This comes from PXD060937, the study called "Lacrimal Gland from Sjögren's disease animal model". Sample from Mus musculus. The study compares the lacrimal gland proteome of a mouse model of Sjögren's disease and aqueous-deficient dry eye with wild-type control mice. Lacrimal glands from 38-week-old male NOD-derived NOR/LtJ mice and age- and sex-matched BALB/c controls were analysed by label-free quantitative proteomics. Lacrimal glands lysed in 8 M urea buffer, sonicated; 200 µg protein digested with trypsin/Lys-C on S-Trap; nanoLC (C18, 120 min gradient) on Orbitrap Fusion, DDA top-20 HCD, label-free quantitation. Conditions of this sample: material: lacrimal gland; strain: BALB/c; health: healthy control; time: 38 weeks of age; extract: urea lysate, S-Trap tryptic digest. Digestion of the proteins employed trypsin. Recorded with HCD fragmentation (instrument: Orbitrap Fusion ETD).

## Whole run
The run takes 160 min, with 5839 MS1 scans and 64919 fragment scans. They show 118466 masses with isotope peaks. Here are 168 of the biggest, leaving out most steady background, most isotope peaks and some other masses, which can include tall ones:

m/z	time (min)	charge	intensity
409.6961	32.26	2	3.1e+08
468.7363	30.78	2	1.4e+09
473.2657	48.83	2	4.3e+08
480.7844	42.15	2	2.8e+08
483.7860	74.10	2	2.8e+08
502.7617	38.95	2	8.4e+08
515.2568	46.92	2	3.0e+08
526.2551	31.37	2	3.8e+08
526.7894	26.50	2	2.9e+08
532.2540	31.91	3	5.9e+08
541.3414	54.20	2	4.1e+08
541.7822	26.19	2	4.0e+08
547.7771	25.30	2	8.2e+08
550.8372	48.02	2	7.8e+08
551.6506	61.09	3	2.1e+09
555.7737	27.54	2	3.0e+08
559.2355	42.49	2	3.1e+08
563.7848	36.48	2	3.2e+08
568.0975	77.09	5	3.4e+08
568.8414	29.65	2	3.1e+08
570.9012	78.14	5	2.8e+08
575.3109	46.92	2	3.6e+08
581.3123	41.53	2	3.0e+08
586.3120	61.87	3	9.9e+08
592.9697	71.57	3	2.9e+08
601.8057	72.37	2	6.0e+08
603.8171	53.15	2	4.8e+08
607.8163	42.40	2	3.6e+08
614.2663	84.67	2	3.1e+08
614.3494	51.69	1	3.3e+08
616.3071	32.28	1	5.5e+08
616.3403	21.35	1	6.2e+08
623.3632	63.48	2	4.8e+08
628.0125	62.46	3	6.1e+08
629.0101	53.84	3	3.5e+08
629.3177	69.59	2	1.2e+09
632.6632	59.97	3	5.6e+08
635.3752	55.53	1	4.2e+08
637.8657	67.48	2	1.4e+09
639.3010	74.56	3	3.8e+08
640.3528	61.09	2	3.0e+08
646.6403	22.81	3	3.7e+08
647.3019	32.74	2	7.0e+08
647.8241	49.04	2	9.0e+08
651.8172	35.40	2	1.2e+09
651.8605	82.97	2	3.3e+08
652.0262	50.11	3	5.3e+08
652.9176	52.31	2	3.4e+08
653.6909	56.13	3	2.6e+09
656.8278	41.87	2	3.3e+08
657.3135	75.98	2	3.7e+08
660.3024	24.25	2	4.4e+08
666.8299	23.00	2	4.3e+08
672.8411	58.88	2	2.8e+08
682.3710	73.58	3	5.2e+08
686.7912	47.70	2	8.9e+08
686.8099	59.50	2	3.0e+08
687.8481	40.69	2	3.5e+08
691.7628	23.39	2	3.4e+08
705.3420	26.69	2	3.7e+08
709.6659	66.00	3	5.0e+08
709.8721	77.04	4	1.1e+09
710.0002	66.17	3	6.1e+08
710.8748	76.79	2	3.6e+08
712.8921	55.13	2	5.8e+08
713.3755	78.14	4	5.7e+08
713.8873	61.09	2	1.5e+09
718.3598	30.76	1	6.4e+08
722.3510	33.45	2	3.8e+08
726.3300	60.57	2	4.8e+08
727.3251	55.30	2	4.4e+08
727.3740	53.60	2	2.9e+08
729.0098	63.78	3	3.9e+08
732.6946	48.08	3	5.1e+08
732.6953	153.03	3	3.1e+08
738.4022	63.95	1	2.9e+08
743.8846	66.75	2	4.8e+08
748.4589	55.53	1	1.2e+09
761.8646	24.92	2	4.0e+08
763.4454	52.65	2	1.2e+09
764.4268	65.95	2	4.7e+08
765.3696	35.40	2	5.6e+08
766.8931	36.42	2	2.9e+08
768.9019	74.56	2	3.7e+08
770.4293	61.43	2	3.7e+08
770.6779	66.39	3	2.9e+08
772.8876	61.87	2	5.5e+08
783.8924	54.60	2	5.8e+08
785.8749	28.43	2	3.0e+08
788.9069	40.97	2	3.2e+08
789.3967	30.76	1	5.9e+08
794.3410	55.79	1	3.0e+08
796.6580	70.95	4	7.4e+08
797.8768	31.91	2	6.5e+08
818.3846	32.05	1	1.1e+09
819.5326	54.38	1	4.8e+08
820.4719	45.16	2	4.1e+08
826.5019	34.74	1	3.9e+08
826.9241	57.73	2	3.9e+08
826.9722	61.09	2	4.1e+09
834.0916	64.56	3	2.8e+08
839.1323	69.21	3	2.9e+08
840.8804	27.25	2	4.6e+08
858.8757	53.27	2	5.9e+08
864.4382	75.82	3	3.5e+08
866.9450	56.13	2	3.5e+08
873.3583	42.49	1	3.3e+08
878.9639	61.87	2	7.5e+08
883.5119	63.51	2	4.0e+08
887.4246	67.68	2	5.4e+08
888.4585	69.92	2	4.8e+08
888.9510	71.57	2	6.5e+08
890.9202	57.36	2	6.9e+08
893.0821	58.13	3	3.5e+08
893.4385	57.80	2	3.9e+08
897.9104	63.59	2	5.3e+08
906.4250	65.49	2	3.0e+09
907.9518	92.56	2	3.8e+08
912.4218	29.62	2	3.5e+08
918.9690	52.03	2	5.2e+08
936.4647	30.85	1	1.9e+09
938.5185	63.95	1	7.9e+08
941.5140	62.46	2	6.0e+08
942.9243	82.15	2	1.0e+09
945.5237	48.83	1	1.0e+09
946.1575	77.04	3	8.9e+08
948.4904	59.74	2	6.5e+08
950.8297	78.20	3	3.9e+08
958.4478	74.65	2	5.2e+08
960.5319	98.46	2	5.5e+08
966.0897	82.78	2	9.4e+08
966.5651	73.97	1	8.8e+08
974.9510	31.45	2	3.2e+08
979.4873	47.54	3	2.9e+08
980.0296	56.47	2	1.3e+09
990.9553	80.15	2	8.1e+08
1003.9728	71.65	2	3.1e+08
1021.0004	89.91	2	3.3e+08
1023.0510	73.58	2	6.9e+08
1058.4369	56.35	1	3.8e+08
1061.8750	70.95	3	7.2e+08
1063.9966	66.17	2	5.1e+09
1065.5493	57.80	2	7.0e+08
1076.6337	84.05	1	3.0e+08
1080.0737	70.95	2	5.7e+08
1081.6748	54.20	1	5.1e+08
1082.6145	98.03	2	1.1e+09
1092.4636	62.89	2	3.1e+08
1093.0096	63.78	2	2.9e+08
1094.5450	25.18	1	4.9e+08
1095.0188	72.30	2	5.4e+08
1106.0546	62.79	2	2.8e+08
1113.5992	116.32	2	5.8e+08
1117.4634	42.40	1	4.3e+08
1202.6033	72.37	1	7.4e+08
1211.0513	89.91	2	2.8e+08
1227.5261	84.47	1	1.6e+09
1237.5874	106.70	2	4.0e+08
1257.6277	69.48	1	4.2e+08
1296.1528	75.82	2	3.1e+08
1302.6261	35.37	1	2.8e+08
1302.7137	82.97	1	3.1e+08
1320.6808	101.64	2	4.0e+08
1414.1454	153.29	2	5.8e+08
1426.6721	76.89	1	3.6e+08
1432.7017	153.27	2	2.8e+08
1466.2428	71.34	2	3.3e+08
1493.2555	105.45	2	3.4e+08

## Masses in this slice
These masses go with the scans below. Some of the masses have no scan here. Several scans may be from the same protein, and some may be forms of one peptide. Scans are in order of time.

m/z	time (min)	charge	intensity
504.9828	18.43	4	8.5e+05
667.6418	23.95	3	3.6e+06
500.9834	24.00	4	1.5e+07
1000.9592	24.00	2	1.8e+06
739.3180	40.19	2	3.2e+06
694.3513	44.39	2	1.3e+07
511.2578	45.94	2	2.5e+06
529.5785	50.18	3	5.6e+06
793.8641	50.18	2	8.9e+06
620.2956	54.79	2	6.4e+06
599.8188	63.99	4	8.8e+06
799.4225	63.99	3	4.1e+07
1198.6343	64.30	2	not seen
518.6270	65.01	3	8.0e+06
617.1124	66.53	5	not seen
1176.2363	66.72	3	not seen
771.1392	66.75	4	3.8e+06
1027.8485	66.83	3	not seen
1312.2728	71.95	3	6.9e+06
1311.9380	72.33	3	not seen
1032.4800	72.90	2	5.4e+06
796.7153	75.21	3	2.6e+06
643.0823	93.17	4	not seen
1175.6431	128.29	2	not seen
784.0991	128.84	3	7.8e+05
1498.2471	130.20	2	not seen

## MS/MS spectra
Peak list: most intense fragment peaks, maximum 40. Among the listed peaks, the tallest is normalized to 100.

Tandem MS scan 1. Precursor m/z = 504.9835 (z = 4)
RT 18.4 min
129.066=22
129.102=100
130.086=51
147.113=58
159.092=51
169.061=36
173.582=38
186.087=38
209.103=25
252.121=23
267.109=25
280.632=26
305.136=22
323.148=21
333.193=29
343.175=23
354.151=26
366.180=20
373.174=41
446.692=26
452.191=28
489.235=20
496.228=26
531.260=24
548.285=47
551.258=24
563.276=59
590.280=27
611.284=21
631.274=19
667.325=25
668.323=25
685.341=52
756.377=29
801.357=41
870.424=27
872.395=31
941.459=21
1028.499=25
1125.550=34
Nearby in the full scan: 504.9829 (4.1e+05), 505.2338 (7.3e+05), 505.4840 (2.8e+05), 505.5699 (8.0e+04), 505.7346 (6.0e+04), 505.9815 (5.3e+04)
Matches:
1. GQHEVHGM[Oxidation]PSANAHNTWK (confidence 0.99)
Protein: Stromal cell-derived factor 2-like protein 1 (Sdf2l1, Q9ESP1)
Peak assignments:
y1-H2O 129.102
y10++ 563.276
y1 147.113
y5 685.341
y1-NH3 130.086
imm(W) 159.092
y4 548.285
b7++ 373.174
b2 186.087
b2-NH3 169.061
y10 1125.550
y6 756.377
y2 333.193
b4 452.191
y7 870.424
b8++ 446.692
int. HE 267.109
int. AH 209.103
y5-NH3 668.323
y5-H2O 667.325
y9 1028.499
y4-NH3 531.260
b5 551.258
y5++ 343.175
b3-H2O 305.136
b3 323.148
y8 941.459
y16+++ 611.284
int. HEV 366.180
b12++ 631.274

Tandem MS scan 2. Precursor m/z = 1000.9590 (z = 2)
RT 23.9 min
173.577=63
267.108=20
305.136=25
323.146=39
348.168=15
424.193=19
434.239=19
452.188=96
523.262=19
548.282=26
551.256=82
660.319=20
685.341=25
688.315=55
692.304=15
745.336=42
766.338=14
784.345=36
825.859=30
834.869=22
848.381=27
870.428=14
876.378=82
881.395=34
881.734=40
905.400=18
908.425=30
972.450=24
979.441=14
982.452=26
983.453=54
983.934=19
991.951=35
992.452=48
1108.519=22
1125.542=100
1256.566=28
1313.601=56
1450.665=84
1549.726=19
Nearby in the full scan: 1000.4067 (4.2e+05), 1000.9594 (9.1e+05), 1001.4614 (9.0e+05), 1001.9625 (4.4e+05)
Compared with scan 1, the neutral mass is about 16.00 Da lighter. Recurring here: scan 1's b3, b4, b5, y4, y5, y7 and y10.
Matches:
1. GQHEVHGMPSANAHNTWK (confidence 0.99)
Protein: Stromal cell-derived factor 2-like protein 1 (Sdf2l1, Q9ESP1)
Peak assignments:
y10 1125.542
b4 452.188
y13 1450.665
b5 551.256
b8 876.378
y12 1313.601
b6 688.315
parent-NH3++ 992.452
b7 745.336
b3 323.146
b15++ 784.345
parent-H2O++ 991.951
y16++ 908.425
b16-H2O++ 825.859
a8 848.381
y4 548.282
y5 685.341
b3-H2O 305.136
y17++ 972.450
y10-NH3 1108.519
b16++ 834.869
a6 660.319
int. HE 267.108
a5 523.262
y14 1549.726
y3 434.239
a4 424.193
y7 870.428

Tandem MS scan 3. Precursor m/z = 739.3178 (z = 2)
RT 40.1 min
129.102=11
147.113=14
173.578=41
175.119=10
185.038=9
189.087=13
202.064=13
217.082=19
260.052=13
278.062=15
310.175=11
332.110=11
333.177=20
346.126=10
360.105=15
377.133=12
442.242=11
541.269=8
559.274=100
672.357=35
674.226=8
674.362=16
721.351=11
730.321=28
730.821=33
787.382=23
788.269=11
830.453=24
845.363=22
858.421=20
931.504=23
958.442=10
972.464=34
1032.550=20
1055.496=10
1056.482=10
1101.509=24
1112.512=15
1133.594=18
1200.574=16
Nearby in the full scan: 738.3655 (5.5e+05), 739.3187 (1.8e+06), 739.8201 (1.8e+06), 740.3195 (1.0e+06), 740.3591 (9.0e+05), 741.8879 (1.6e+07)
Matches:
1. QC[Methylthio]VENADLPEGEK (confidence 0.99)
Protein: 26S proteasome non-ATPase regulatory subunit 1 (Psmd1, Q3TXS7)
Peak assignments:
y5 559.274
y6 672.357
y9 972.464
parent-H2O++ iso1 730.821
parent-H2O++ 730.321
y10 1101.509
y7 787.382
y8 858.421
y3 333.177
y11 1200.574
b2 278.062
b3-NH3 360.105
y1 147.113
b2-H2O 260.052
b3 377.133
b7-H2O 788.269
y1-H2O 129.102
y5-H2O 541.269
b6-NH3 674.226

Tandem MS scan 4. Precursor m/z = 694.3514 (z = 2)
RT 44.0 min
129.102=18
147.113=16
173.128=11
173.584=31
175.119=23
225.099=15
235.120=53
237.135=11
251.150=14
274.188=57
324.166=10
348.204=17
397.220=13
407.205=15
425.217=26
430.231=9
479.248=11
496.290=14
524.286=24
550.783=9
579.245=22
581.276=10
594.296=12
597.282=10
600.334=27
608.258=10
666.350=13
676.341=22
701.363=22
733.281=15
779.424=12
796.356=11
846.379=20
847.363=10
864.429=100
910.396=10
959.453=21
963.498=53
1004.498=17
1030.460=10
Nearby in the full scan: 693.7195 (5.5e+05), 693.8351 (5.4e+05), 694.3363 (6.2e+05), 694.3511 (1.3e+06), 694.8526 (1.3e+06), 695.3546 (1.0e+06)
Matches:
1. SLSHVYTPNDVR (confidence 0.99)
Protein: Beta-hexosaminidase subunit beta (Hexb, P20060)
Peak assignments:
y7 864.429
y2 274.188
y8 963.498
b4 425.217
b5 524.286
y1 175.119
y6 701.363
b4-H2O 407.205
int. SH 225.099
a5 496.290
a4 397.220
y10++ 594.296
a2 173.128
int. HV 237.135
int. SHV 324.166
y9++ 550.783

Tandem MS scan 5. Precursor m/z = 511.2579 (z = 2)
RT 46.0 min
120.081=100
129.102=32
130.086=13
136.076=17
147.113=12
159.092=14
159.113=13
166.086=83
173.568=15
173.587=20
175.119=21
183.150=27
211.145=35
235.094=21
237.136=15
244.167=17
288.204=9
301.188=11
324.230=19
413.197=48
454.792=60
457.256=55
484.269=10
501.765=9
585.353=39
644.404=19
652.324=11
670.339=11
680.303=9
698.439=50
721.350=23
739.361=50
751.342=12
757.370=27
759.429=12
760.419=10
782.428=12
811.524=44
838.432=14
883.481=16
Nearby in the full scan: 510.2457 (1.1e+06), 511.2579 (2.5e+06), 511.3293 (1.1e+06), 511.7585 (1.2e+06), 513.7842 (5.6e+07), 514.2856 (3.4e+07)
Matches:
1. FQHVGTSVF (confidence 0.98)
Protein: Stromal cell-derived factor 2-like protein 1 (Sdf2l1, Q9ESP1)
Peak assignments:
imm(F) 120.081
y1 166.086
b7-H2O 739.361
b3 413.197
b7 757.370
b8-H2O 838.432
b6-H2O 652.324
b6 670.339

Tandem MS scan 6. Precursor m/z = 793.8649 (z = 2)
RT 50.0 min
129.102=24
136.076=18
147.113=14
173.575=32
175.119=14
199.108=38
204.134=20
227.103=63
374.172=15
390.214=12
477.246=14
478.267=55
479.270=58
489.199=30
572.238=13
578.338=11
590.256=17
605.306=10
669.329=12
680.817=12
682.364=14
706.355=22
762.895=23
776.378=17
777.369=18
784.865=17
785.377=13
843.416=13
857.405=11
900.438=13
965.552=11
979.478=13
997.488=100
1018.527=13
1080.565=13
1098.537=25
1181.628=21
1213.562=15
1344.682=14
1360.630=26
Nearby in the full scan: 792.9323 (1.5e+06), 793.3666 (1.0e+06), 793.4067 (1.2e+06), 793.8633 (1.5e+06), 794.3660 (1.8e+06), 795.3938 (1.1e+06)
Matches:
1. PEFDTPGHTQSWGK (confidence 0.99)
Protein: Beta-hexosaminidase subunit beta (Hexb, P20060)
Peak assignments:
y9 997.488
b2 227.103
a2 199.108
b4 489.199
y12 1360.630
y10 1098.537
y1-H2O 129.102
y6 706.355
y2 204.134
parent-H2O++ 784.865
y11 1213.562
b3 374.172
y1 147.113
y4 477.246
y8 900.438
y9-H2O 979.478
y7 843.416
b5-H2O 572.238
y12++ 680.817
y3 390.214
y5 605.306

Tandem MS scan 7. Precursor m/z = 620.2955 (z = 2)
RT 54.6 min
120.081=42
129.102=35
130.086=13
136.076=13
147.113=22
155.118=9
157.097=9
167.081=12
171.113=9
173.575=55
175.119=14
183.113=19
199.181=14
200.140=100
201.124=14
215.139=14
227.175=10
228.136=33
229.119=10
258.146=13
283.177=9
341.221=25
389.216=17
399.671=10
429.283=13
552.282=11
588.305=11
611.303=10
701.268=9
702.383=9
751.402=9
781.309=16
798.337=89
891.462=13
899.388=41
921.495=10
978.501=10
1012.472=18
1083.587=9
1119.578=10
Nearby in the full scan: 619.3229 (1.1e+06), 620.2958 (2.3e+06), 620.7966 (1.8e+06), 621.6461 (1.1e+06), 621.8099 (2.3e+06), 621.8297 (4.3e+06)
Matches:
1. NLLTPC[Methylthio]YNQK (confidence 0.99)
Protein: Beta-hexosaminidase subunit beta (Hexb, P20060)
Peak assignments:
a2 200.140
y6 798.337
y7 899.388
y1-H2O 129.102
b2 228.136
b3 341.221
y1 147.113
y8 1012.472
y3 389.216
y6-NH3 781.309
int. LL-CO 199.181
int. LT 215.139
imm(Y) 136.076
y1-NH3 130.086
y2-NH3 258.146
y4 552.282
parent-H2O++ 611.303
y6++ 399.671
int. LL 227.175
y5 701.268

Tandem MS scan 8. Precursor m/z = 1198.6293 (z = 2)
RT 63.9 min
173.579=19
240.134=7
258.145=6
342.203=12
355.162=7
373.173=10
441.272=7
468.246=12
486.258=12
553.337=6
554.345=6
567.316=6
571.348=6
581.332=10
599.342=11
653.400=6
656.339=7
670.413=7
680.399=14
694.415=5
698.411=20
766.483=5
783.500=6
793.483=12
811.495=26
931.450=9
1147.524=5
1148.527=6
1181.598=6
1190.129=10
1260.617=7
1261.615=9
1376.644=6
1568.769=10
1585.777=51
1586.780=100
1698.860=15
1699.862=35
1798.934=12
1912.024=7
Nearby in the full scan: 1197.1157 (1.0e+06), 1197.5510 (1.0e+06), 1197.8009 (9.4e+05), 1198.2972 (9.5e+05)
Matches:
1. EKDILVLPLDLTDTSSHEAATK (confidence 0.90)
Protein: Dehydrogenase/reductase SDR family member 7 (Dhrs7, Q9CXR1)
Peak assignments:
y15 1585.777
b7 811.495
b6 698.411
y16 1698.860
b6-H2O 680.399
int. DIL 342.203
b7-H2O 793.483
b4-H2O 468.246
b4 486.258
b5 599.342
b5-H2O 581.332
parent-NH3++ 1190.129
b3 373.173
y12 iso1 1261.615
y9 931.450
y12 1260.617
int. DILV 441.272
b2-H2O 240.134
b3-H2O 355.162
a6 670.413
y6 656.339
b2 258.145
y11 iso1 1148.527
a7 783.500
a5 571.348
y11 1147.524

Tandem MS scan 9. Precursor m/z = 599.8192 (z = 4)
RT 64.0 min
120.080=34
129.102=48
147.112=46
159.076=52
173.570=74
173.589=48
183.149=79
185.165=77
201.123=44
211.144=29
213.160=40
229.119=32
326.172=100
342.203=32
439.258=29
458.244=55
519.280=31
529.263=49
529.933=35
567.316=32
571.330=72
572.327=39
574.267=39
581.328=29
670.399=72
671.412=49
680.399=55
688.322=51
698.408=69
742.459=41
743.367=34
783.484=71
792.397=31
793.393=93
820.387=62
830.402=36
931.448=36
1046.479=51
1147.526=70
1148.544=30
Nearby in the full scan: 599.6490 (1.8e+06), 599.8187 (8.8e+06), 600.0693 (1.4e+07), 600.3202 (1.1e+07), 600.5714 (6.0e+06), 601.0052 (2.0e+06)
The same neutral mass as scan 8, in a different charge state and at about the same time. Recurring here: scan 8's b6, y9 and y11.
Matches:
1. EKDILVLPLDLTDTSSHEAATK (confidence 0.90)
Protein: Dehydrogenase/reductase SDR family member 7 (Dhrs7, Q9CXR1)
Peak assignments:
int. PLD 326.172
y15++ 793.393
y11 1147.526
b6 698.408
b6-H2O 680.399
y13++ 688.322
y10 1046.479
y15+++ 529.263
y1-H2O 129.102
y1 147.112
y11++ 574.267
y8 830.402
y9 931.448
y7 743.367
int. DIL 342.203
y5 519.280
b5-H2O 581.328
int. LPLD 439.258

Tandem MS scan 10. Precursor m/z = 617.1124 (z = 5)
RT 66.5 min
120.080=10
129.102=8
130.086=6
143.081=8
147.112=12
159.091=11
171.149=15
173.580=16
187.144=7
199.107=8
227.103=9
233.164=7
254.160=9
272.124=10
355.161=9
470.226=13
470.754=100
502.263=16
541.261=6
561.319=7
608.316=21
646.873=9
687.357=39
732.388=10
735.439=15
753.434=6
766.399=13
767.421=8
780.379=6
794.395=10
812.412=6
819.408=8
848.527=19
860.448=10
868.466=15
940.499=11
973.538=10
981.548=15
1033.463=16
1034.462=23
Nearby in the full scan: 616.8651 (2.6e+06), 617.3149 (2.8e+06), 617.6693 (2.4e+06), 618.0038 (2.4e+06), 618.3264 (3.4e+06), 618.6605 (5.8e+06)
Matches:
1. IPEQSVLLLHAC[Methylthio]AHNPTGVDPRPEQWK (confidence 0.60)
Protein: Aspartate aminotransferase, mitochondrial (Got2, P05202), if the peptide is right
Peak assignments:
y7++ 470.754
y5 687.357
int. PRPEQ 608.316
int. PTGVD 470.226
y1 147.112
imm(W) 159.091
y7 940.499
int. PRPEQW 794.395
int. GVD 272.124
int. PEQ 355.161
y1-H2O 129.102
b7 767.421
int. PEQSV 541.261
y1-NH3 130.086

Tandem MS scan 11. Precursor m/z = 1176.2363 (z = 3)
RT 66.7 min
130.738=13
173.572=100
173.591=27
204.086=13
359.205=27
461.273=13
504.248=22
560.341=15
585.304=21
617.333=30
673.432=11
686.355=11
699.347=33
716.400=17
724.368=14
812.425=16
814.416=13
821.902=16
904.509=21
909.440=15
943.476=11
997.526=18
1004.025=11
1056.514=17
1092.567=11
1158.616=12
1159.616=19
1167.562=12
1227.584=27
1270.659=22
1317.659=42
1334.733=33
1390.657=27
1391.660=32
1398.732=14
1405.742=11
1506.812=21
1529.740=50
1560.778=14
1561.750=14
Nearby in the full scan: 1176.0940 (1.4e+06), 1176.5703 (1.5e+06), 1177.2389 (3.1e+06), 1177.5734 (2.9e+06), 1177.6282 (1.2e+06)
Matches:
1. REDAITQQNTIQNEAATLPDPGTSYLPQDPSR (confidence 0.90)
Protein: PRKC apoptosis WT1 regulator protein (Pawr, Q925B0)
Peak assignments:
y14 1529.740
y12 1317.659
y6 699.347
y23-NH3++ 1227.584
y3 359.205
b11 1270.659
b5 585.304
b9 1056.514
y15++ 821.902
y7 812.425
b12 1398.732
b7 814.416
b6 686.355
y18++ 943.476

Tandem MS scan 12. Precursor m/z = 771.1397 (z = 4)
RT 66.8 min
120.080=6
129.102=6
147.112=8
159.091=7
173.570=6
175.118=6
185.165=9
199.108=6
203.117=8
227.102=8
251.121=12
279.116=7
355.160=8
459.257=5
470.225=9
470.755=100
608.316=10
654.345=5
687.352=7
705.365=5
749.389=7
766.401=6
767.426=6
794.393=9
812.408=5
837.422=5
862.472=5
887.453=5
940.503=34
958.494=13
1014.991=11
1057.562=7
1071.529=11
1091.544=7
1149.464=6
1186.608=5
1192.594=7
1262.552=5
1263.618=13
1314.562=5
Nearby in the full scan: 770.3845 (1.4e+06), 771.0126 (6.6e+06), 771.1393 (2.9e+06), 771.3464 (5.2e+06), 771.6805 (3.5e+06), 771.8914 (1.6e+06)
Matches:
1. IPEQSVLLLHAC[Methylthio]AHNPTGVDPRPEQWK (confidence 0.60)
Protein: Aspartate aminotransferase, mitochondrial (Got2, P05202), if the peptide is right
Peak assignments:
y7++ 470.755
y7 940.503
b20++ 1071.529
int. PRPEQ 608.316
int. PRPEQW 794.393
int. PTGVD 470.225
int. PEQ 355.160
int. PE 227.102
y1 147.112
imm(W) 159.091
y5 687.352
b7 767.426
y1-H2O 129.102
int. PT 199.108
y12++ 705.365
b6 654.345
Probable co-eluting peptide: FMATNDLMTELQK, charge 2, m/z 771.37; its peaks: b2 279.116, y6 749.389, y7 862.472, y9 1091.544, y10 1192.594

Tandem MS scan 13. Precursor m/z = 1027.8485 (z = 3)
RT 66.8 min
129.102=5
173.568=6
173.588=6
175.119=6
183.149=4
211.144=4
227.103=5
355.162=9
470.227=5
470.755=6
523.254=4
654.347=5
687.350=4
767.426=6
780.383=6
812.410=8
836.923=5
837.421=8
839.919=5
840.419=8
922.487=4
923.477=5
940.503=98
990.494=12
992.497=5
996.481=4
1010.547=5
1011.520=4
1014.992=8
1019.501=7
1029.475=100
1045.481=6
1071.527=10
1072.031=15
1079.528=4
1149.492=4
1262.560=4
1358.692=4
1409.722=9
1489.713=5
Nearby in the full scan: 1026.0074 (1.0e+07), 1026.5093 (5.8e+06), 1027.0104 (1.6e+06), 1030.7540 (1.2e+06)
Matches:
1. IPEQSVLLLHAC[Methylthio]AHNPTGVDPRPEQWK (confidence 0.60)
Protein: Aspartate aminotransferase, mitochondrial (Got2, P05202), if the peptide is right
Peak assignments:
y7 940.503
b20++ iso1 1072.031
b20++ 1071.527
y12 1409.722
int. PEQ 355.162
b15++ iso1 837.421
b7 767.426
y7++ 470.755
b15++ 836.923
y7-NH3 923.477
int. PTGVD 470.227
b6 654.347
y1-H2O 129.102
b2 211.144
a2 183.149
y5 687.350
y7-H2O 922.487

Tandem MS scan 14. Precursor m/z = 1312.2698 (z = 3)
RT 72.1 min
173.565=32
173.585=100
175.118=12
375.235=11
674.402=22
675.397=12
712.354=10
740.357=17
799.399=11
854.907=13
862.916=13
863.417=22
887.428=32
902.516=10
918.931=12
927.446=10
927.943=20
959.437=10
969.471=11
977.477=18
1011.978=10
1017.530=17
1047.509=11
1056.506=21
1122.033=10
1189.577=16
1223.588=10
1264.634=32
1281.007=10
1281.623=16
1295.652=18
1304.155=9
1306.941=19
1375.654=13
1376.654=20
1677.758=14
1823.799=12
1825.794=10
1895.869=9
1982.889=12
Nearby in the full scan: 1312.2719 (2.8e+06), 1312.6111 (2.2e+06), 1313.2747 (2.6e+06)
Matches:
1. NLHTHHFPSPLSN[Deamidated]NQEVSAFGEDGEGDDLDLWTVR (confidence 0.30)
2. NLHTHHFPSPLSNNQEVSAFGEDGEGDDLDLWTVR via the M+1 peak (confidence 0.25)
3. NLHTHHFPSPLSNN[Deamidated]QEVSAFGEDGEGDDLDLWTVR (confidence 0.20)
4. NLHTHHFPSPLSNNQ[Deamidated]EVSAFGEDGEGDDLDLWTVR (confidence 0.10)
Protein: Stromal cell-derived factor 2-like protein 1 (Sdf2l1, Q9ESP1), if the peptide is right
Peak assignments, assuming the first:
b11-NH3 1264.634
b7 887.428
b15++ 863.417
y5 674.402
b19++ 1056.506
b16++ 927.943
y12 iso1 1376.654
b17++ 977.477
y8 1017.530
b6 740.357
y10 1189.577
y12 1375.654
b15-NH3++ 854.907
y1 175.118
b16-H2O++ 918.931
y16 1823.799
b19-H2O++ 1047.509
y3 375.235
b18-H2O++ 1011.978
y7 902.516

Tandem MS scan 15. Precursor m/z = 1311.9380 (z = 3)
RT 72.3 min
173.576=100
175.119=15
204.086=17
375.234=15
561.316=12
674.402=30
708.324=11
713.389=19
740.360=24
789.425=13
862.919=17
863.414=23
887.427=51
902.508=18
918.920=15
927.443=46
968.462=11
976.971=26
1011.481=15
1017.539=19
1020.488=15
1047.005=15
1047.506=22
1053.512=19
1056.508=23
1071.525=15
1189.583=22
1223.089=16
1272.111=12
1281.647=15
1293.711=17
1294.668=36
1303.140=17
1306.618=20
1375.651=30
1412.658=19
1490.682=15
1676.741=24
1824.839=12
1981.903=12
Matches:
1. NLHTHHFPSPLSNNQEVSAFGEDGEGDDLDLWTVR (confidence 0.99)
Protein: Stromal cell-derived factor 2-like protein 1 (Sdf2l1, Q9ESP1)
Peak assignments:
b7 887.427
b16++ 927.443
y12 1375.651
y5 674.402
b17++ 976.971
b6 740.360
y15 1676.741
b15++ iso1 863.414
y10 1189.583
b19-NH3++ 1047.506
y8 1017.539
b9-H2O 1053.512
y7 902.508
b15++ 862.919
b18++ 1020.488
b18-H2O++ 1011.481
b9 1071.525
b16-NH3++ 918.920
b11 1281.647
b19-H2O++ 1047.005
y13 1490.682
y3 375.234
y1 175.119
y6 789.425
y4 561.316
y18 1981.903
b17-NH3++ 968.462

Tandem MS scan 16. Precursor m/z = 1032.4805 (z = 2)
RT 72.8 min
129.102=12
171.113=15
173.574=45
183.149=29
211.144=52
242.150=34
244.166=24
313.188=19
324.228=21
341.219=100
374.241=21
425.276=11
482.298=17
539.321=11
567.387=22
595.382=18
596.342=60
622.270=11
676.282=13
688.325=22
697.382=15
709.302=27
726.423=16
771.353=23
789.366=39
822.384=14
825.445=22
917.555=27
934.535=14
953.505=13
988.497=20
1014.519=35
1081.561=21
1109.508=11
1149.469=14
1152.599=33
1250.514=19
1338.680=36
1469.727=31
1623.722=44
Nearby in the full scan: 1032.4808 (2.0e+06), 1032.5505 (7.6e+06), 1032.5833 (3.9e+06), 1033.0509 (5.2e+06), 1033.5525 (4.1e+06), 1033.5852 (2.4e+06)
Matches:
1. GIAAQPLYTGYC[Methylthio]NYENKI (confidence 0.90)
Protein: Beta-hexosaminidase subunit beta (Hexb, P20060)
Peak assignments:
y13 1623.722
b3 242.150
y3 374.241
b4 313.188
y10 1250.514
b2 171.113
y9 1149.469

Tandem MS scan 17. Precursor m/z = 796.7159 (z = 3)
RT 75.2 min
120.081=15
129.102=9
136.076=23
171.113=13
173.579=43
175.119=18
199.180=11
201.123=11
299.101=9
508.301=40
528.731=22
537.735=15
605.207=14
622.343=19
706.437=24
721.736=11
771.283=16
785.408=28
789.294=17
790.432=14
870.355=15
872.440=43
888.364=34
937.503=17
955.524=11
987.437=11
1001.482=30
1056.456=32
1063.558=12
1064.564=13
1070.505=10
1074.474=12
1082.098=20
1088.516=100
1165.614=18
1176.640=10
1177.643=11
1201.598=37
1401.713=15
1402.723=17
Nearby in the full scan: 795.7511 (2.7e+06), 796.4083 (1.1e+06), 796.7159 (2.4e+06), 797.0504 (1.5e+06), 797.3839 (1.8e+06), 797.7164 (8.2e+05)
Matches:
1. TPEQC[Methylthio]PSVVSLLSESYNPHVR (confidence 0.95)
Protein: 26S proteasome non-ATPase regulatory subunit 1 (Psmd1, Q3TXS7)
Peak assignments:
y9 1088.516
y7 872.440
y4 508.301
y10 1201.598
b8 888.364
b10-H2O 1056.456
y8 1001.482
y6 785.408
imm(Y) 136.076
y5 622.343
y1 175.119
b7 789.294
y12 iso1 1402.723
b7-H2O 771.283
y12 1401.713
b8-H2O 870.355
b5 605.207
a2 171.113
b9 987.437
int. SL 201.123
y9-H2O 1070.505

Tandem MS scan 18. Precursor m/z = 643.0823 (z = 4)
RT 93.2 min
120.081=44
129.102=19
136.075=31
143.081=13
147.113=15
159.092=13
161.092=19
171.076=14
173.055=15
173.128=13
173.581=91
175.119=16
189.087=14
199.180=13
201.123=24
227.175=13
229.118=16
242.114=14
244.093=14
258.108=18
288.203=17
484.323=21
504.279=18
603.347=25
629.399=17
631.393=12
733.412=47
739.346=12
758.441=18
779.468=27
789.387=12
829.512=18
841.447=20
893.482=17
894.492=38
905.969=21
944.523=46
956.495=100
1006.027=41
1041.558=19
Matches:
1. TSAADLVTETDHRVEDLIVSELR (confidence 0.99)
Protein: Inositol monophosphatase 2 (Impa2, Q91UZ5)
Peak assignments:
y16++ 956.495
y12++ 733.412
y17++ 1006.027
y5 603.347
int. VT 201.123
y15++ 905.969
y14++ 841.447
a2 161.092
y7 829.512
y4 504.279
int. AAD 258.108
y2 288.203
y1 175.119
int. DL 229.118
b2 189.087
b2-H2O 171.076
b3-H2O 242.114
int. LI-CO 199.180
int. LI 227.175
int. AA 143.081
int. VT-CO 173.128

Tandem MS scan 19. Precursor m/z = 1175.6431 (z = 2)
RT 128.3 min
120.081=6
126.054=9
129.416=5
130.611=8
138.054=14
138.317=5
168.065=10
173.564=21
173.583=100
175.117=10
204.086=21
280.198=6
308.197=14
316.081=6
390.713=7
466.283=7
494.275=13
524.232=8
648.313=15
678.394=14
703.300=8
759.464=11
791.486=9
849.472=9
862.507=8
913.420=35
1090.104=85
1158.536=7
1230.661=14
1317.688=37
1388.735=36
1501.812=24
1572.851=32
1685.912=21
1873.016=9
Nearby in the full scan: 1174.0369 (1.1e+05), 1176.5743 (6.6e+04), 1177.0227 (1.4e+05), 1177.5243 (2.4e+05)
Matches:
1. GNPPLWLALASNLEDIASTLVR (confidence 0.90)
Protein: Rabankyrin-5 (Ankfy1, Q810B6)
Peak assignments:
y20++ 1090.104
y12 1317.688
y13 1388.735
y15 1572.851
y14 1501.812
y16 1685.912
b6-NH3 648.313
int. PPLWLA 678.394
int. PPL 308.197
y11 1230.661
int. PPLW 494.275
y7 759.464
y1 175.117
b8 849.472

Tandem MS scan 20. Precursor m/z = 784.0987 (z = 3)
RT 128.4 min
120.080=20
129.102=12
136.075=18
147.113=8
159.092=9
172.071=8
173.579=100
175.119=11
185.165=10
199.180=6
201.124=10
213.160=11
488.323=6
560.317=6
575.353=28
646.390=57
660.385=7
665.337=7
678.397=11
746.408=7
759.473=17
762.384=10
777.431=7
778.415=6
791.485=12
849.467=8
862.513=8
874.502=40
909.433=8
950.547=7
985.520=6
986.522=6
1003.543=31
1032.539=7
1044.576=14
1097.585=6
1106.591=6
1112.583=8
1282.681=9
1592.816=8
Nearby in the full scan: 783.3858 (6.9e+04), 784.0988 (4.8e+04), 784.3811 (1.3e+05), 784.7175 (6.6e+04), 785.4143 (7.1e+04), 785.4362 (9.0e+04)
The same neutral mass as scan 19, at another charge and at about the same time. Recurring here: scan 19's b8, y1 and y7.
Matches:
1. GNPPLWLALASNLEDIASTLVR (confidence 0.99)
Protein: Rabankyrin-5 (Ankfy1, Q810B6)
Peak assignments:
y6 646.390
y8 874.502
y9 1003.543
y5 575.353
y7 759.473
y1 175.119
int. PPLWLA 678.397
int. LV 213.160
int. LV-CO 185.165
imm(W) 159.092
b2 172.071
b8 849.467
b6 665.337
y9-NH3 986.522
b7 778.415
y4 488.323
y9-H2O 985.520

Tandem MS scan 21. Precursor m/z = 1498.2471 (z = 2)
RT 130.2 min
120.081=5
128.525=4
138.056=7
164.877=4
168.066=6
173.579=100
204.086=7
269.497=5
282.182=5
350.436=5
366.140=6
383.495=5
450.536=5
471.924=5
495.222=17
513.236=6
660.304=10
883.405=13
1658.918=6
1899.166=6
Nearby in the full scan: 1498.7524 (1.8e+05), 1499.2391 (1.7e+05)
Matches:
1. [Gln->pyro-Glu]-QVTGSGFPAILSAPWYLDLISYGQDWK (confidence 0.60)
Protein: Beta-hexosaminidase subunit beta (Hexb, P20060), if the peptide is right
Peak assignments:
b6-H2O 495.222
y7 883.405
b7 660.304
b6 513.236
int. PAI 282.182
imm(F) 120.081

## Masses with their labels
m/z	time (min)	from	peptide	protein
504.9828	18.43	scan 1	GQHEVHGM[Oxidation]PSANAHNTWK	Sdf2l1
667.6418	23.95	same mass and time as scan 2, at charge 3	GQHEVHGMPSANAHNTWK	Sdf2l1
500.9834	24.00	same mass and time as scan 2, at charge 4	GQHEVHGMPSANAHNTWK	Sdf2l1
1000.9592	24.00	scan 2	GQHEVHGMPSANAHNTWK	Sdf2l1
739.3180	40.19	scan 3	QC[Methylthio]VENADLPEGEK	Psmd1
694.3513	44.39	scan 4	SLSHVYTPNDVR	Hexb
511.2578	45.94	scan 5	FQHVGTSVF	Sdf2l1
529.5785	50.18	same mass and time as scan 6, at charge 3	PEFDTPGHTQSWGK	Hexb
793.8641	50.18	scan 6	PEFDTPGHTQSWGK	Hexb
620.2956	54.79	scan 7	NLLTPC[Methylthio]YNQK	Hexb
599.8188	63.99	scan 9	EKDILVLPLDLTDTSSHEAATK	Dhrs7
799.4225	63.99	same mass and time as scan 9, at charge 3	EKDILVLPLDLTDTSSHEAATK	Dhrs7
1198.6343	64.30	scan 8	EKDILVLPLDLTDTSSHEAATK	Dhrs7
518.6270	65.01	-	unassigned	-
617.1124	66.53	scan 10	IPEQSVLLLHAC[Methylthio]AHNPTGVDPRPEQWK (uncertain)	Got2, if the peptide is right
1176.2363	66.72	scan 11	REDAITQQNTIQNEAATLPDPGTSYLPQDPSR	Pawr
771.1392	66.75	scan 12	IPEQSVLLLHAC[Methylthio]AHNPTGVDPRPEQWK (uncertain)	Got2, if the peptide is right
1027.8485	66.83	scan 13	IPEQSVLLLHAC[Methylthio]AHNPTGVDPRPEQWK (uncertain)	Got2, if the peptide is right
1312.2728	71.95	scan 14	NLHTHHFPSPLSN[Deamidated]NQEVSAFGEDGEGDDLDLWTVR (only a guess)	Sdf2l1, if the peptide is right
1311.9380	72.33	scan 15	NLHTHHFPSPLSNNQEVSAFGEDGEGDDLDLWTVR	Sdf2l1
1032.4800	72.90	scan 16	GIAAQPLYTGYC[Methylthio]NYENKI	Hexb
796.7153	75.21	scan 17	TPEQC[Methylthio]PSVVSLLSESYNPHVR	Psmd1
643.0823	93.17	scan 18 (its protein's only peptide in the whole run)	TSAADLVTETDHRVEDLIVSELR	Impa2 (rests on one peptide)
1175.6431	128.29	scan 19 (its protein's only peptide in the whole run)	GNPPLWLALASNLEDIASTLVR	Ankfy1 (rests on one peptide)
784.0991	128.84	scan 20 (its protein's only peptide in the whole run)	GNPPLWLALASNLEDIASTLVR	Ankfy1 (rests on one peptide)
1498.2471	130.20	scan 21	[Gln->pyro-Glu]-QVTGSGFPAILSAPWYLDLISYGQDWK (uncertain)	Hexb, if the peptide is right

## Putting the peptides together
- Scans 1, 2, 5 and 15: 3 peptides of Stromal cell-derived factor 2-like protein 1 (Sdf2l1, Q9ESP1). These scans cover residues 114-148, 162-170 and 184-201 of its 221 residues. Scan 14 may belong here too.
- Scans 3 and 17: 2 peptides of 26S proteasome non-ATPase regulatory subunit 1 (Psmd1, Q3TXS7). These scans cover residues 111-123 and 629-649 of its 953 residues.
- Scans 4, 6, 7 and 16: 4 peptides of Beta-hexosaminidase subunit beta (Hexb, P20060). These scans cover residues 240-251, 266-279, 283-292 and 519-536 of its 536 residues. Scan 21 may belong here too.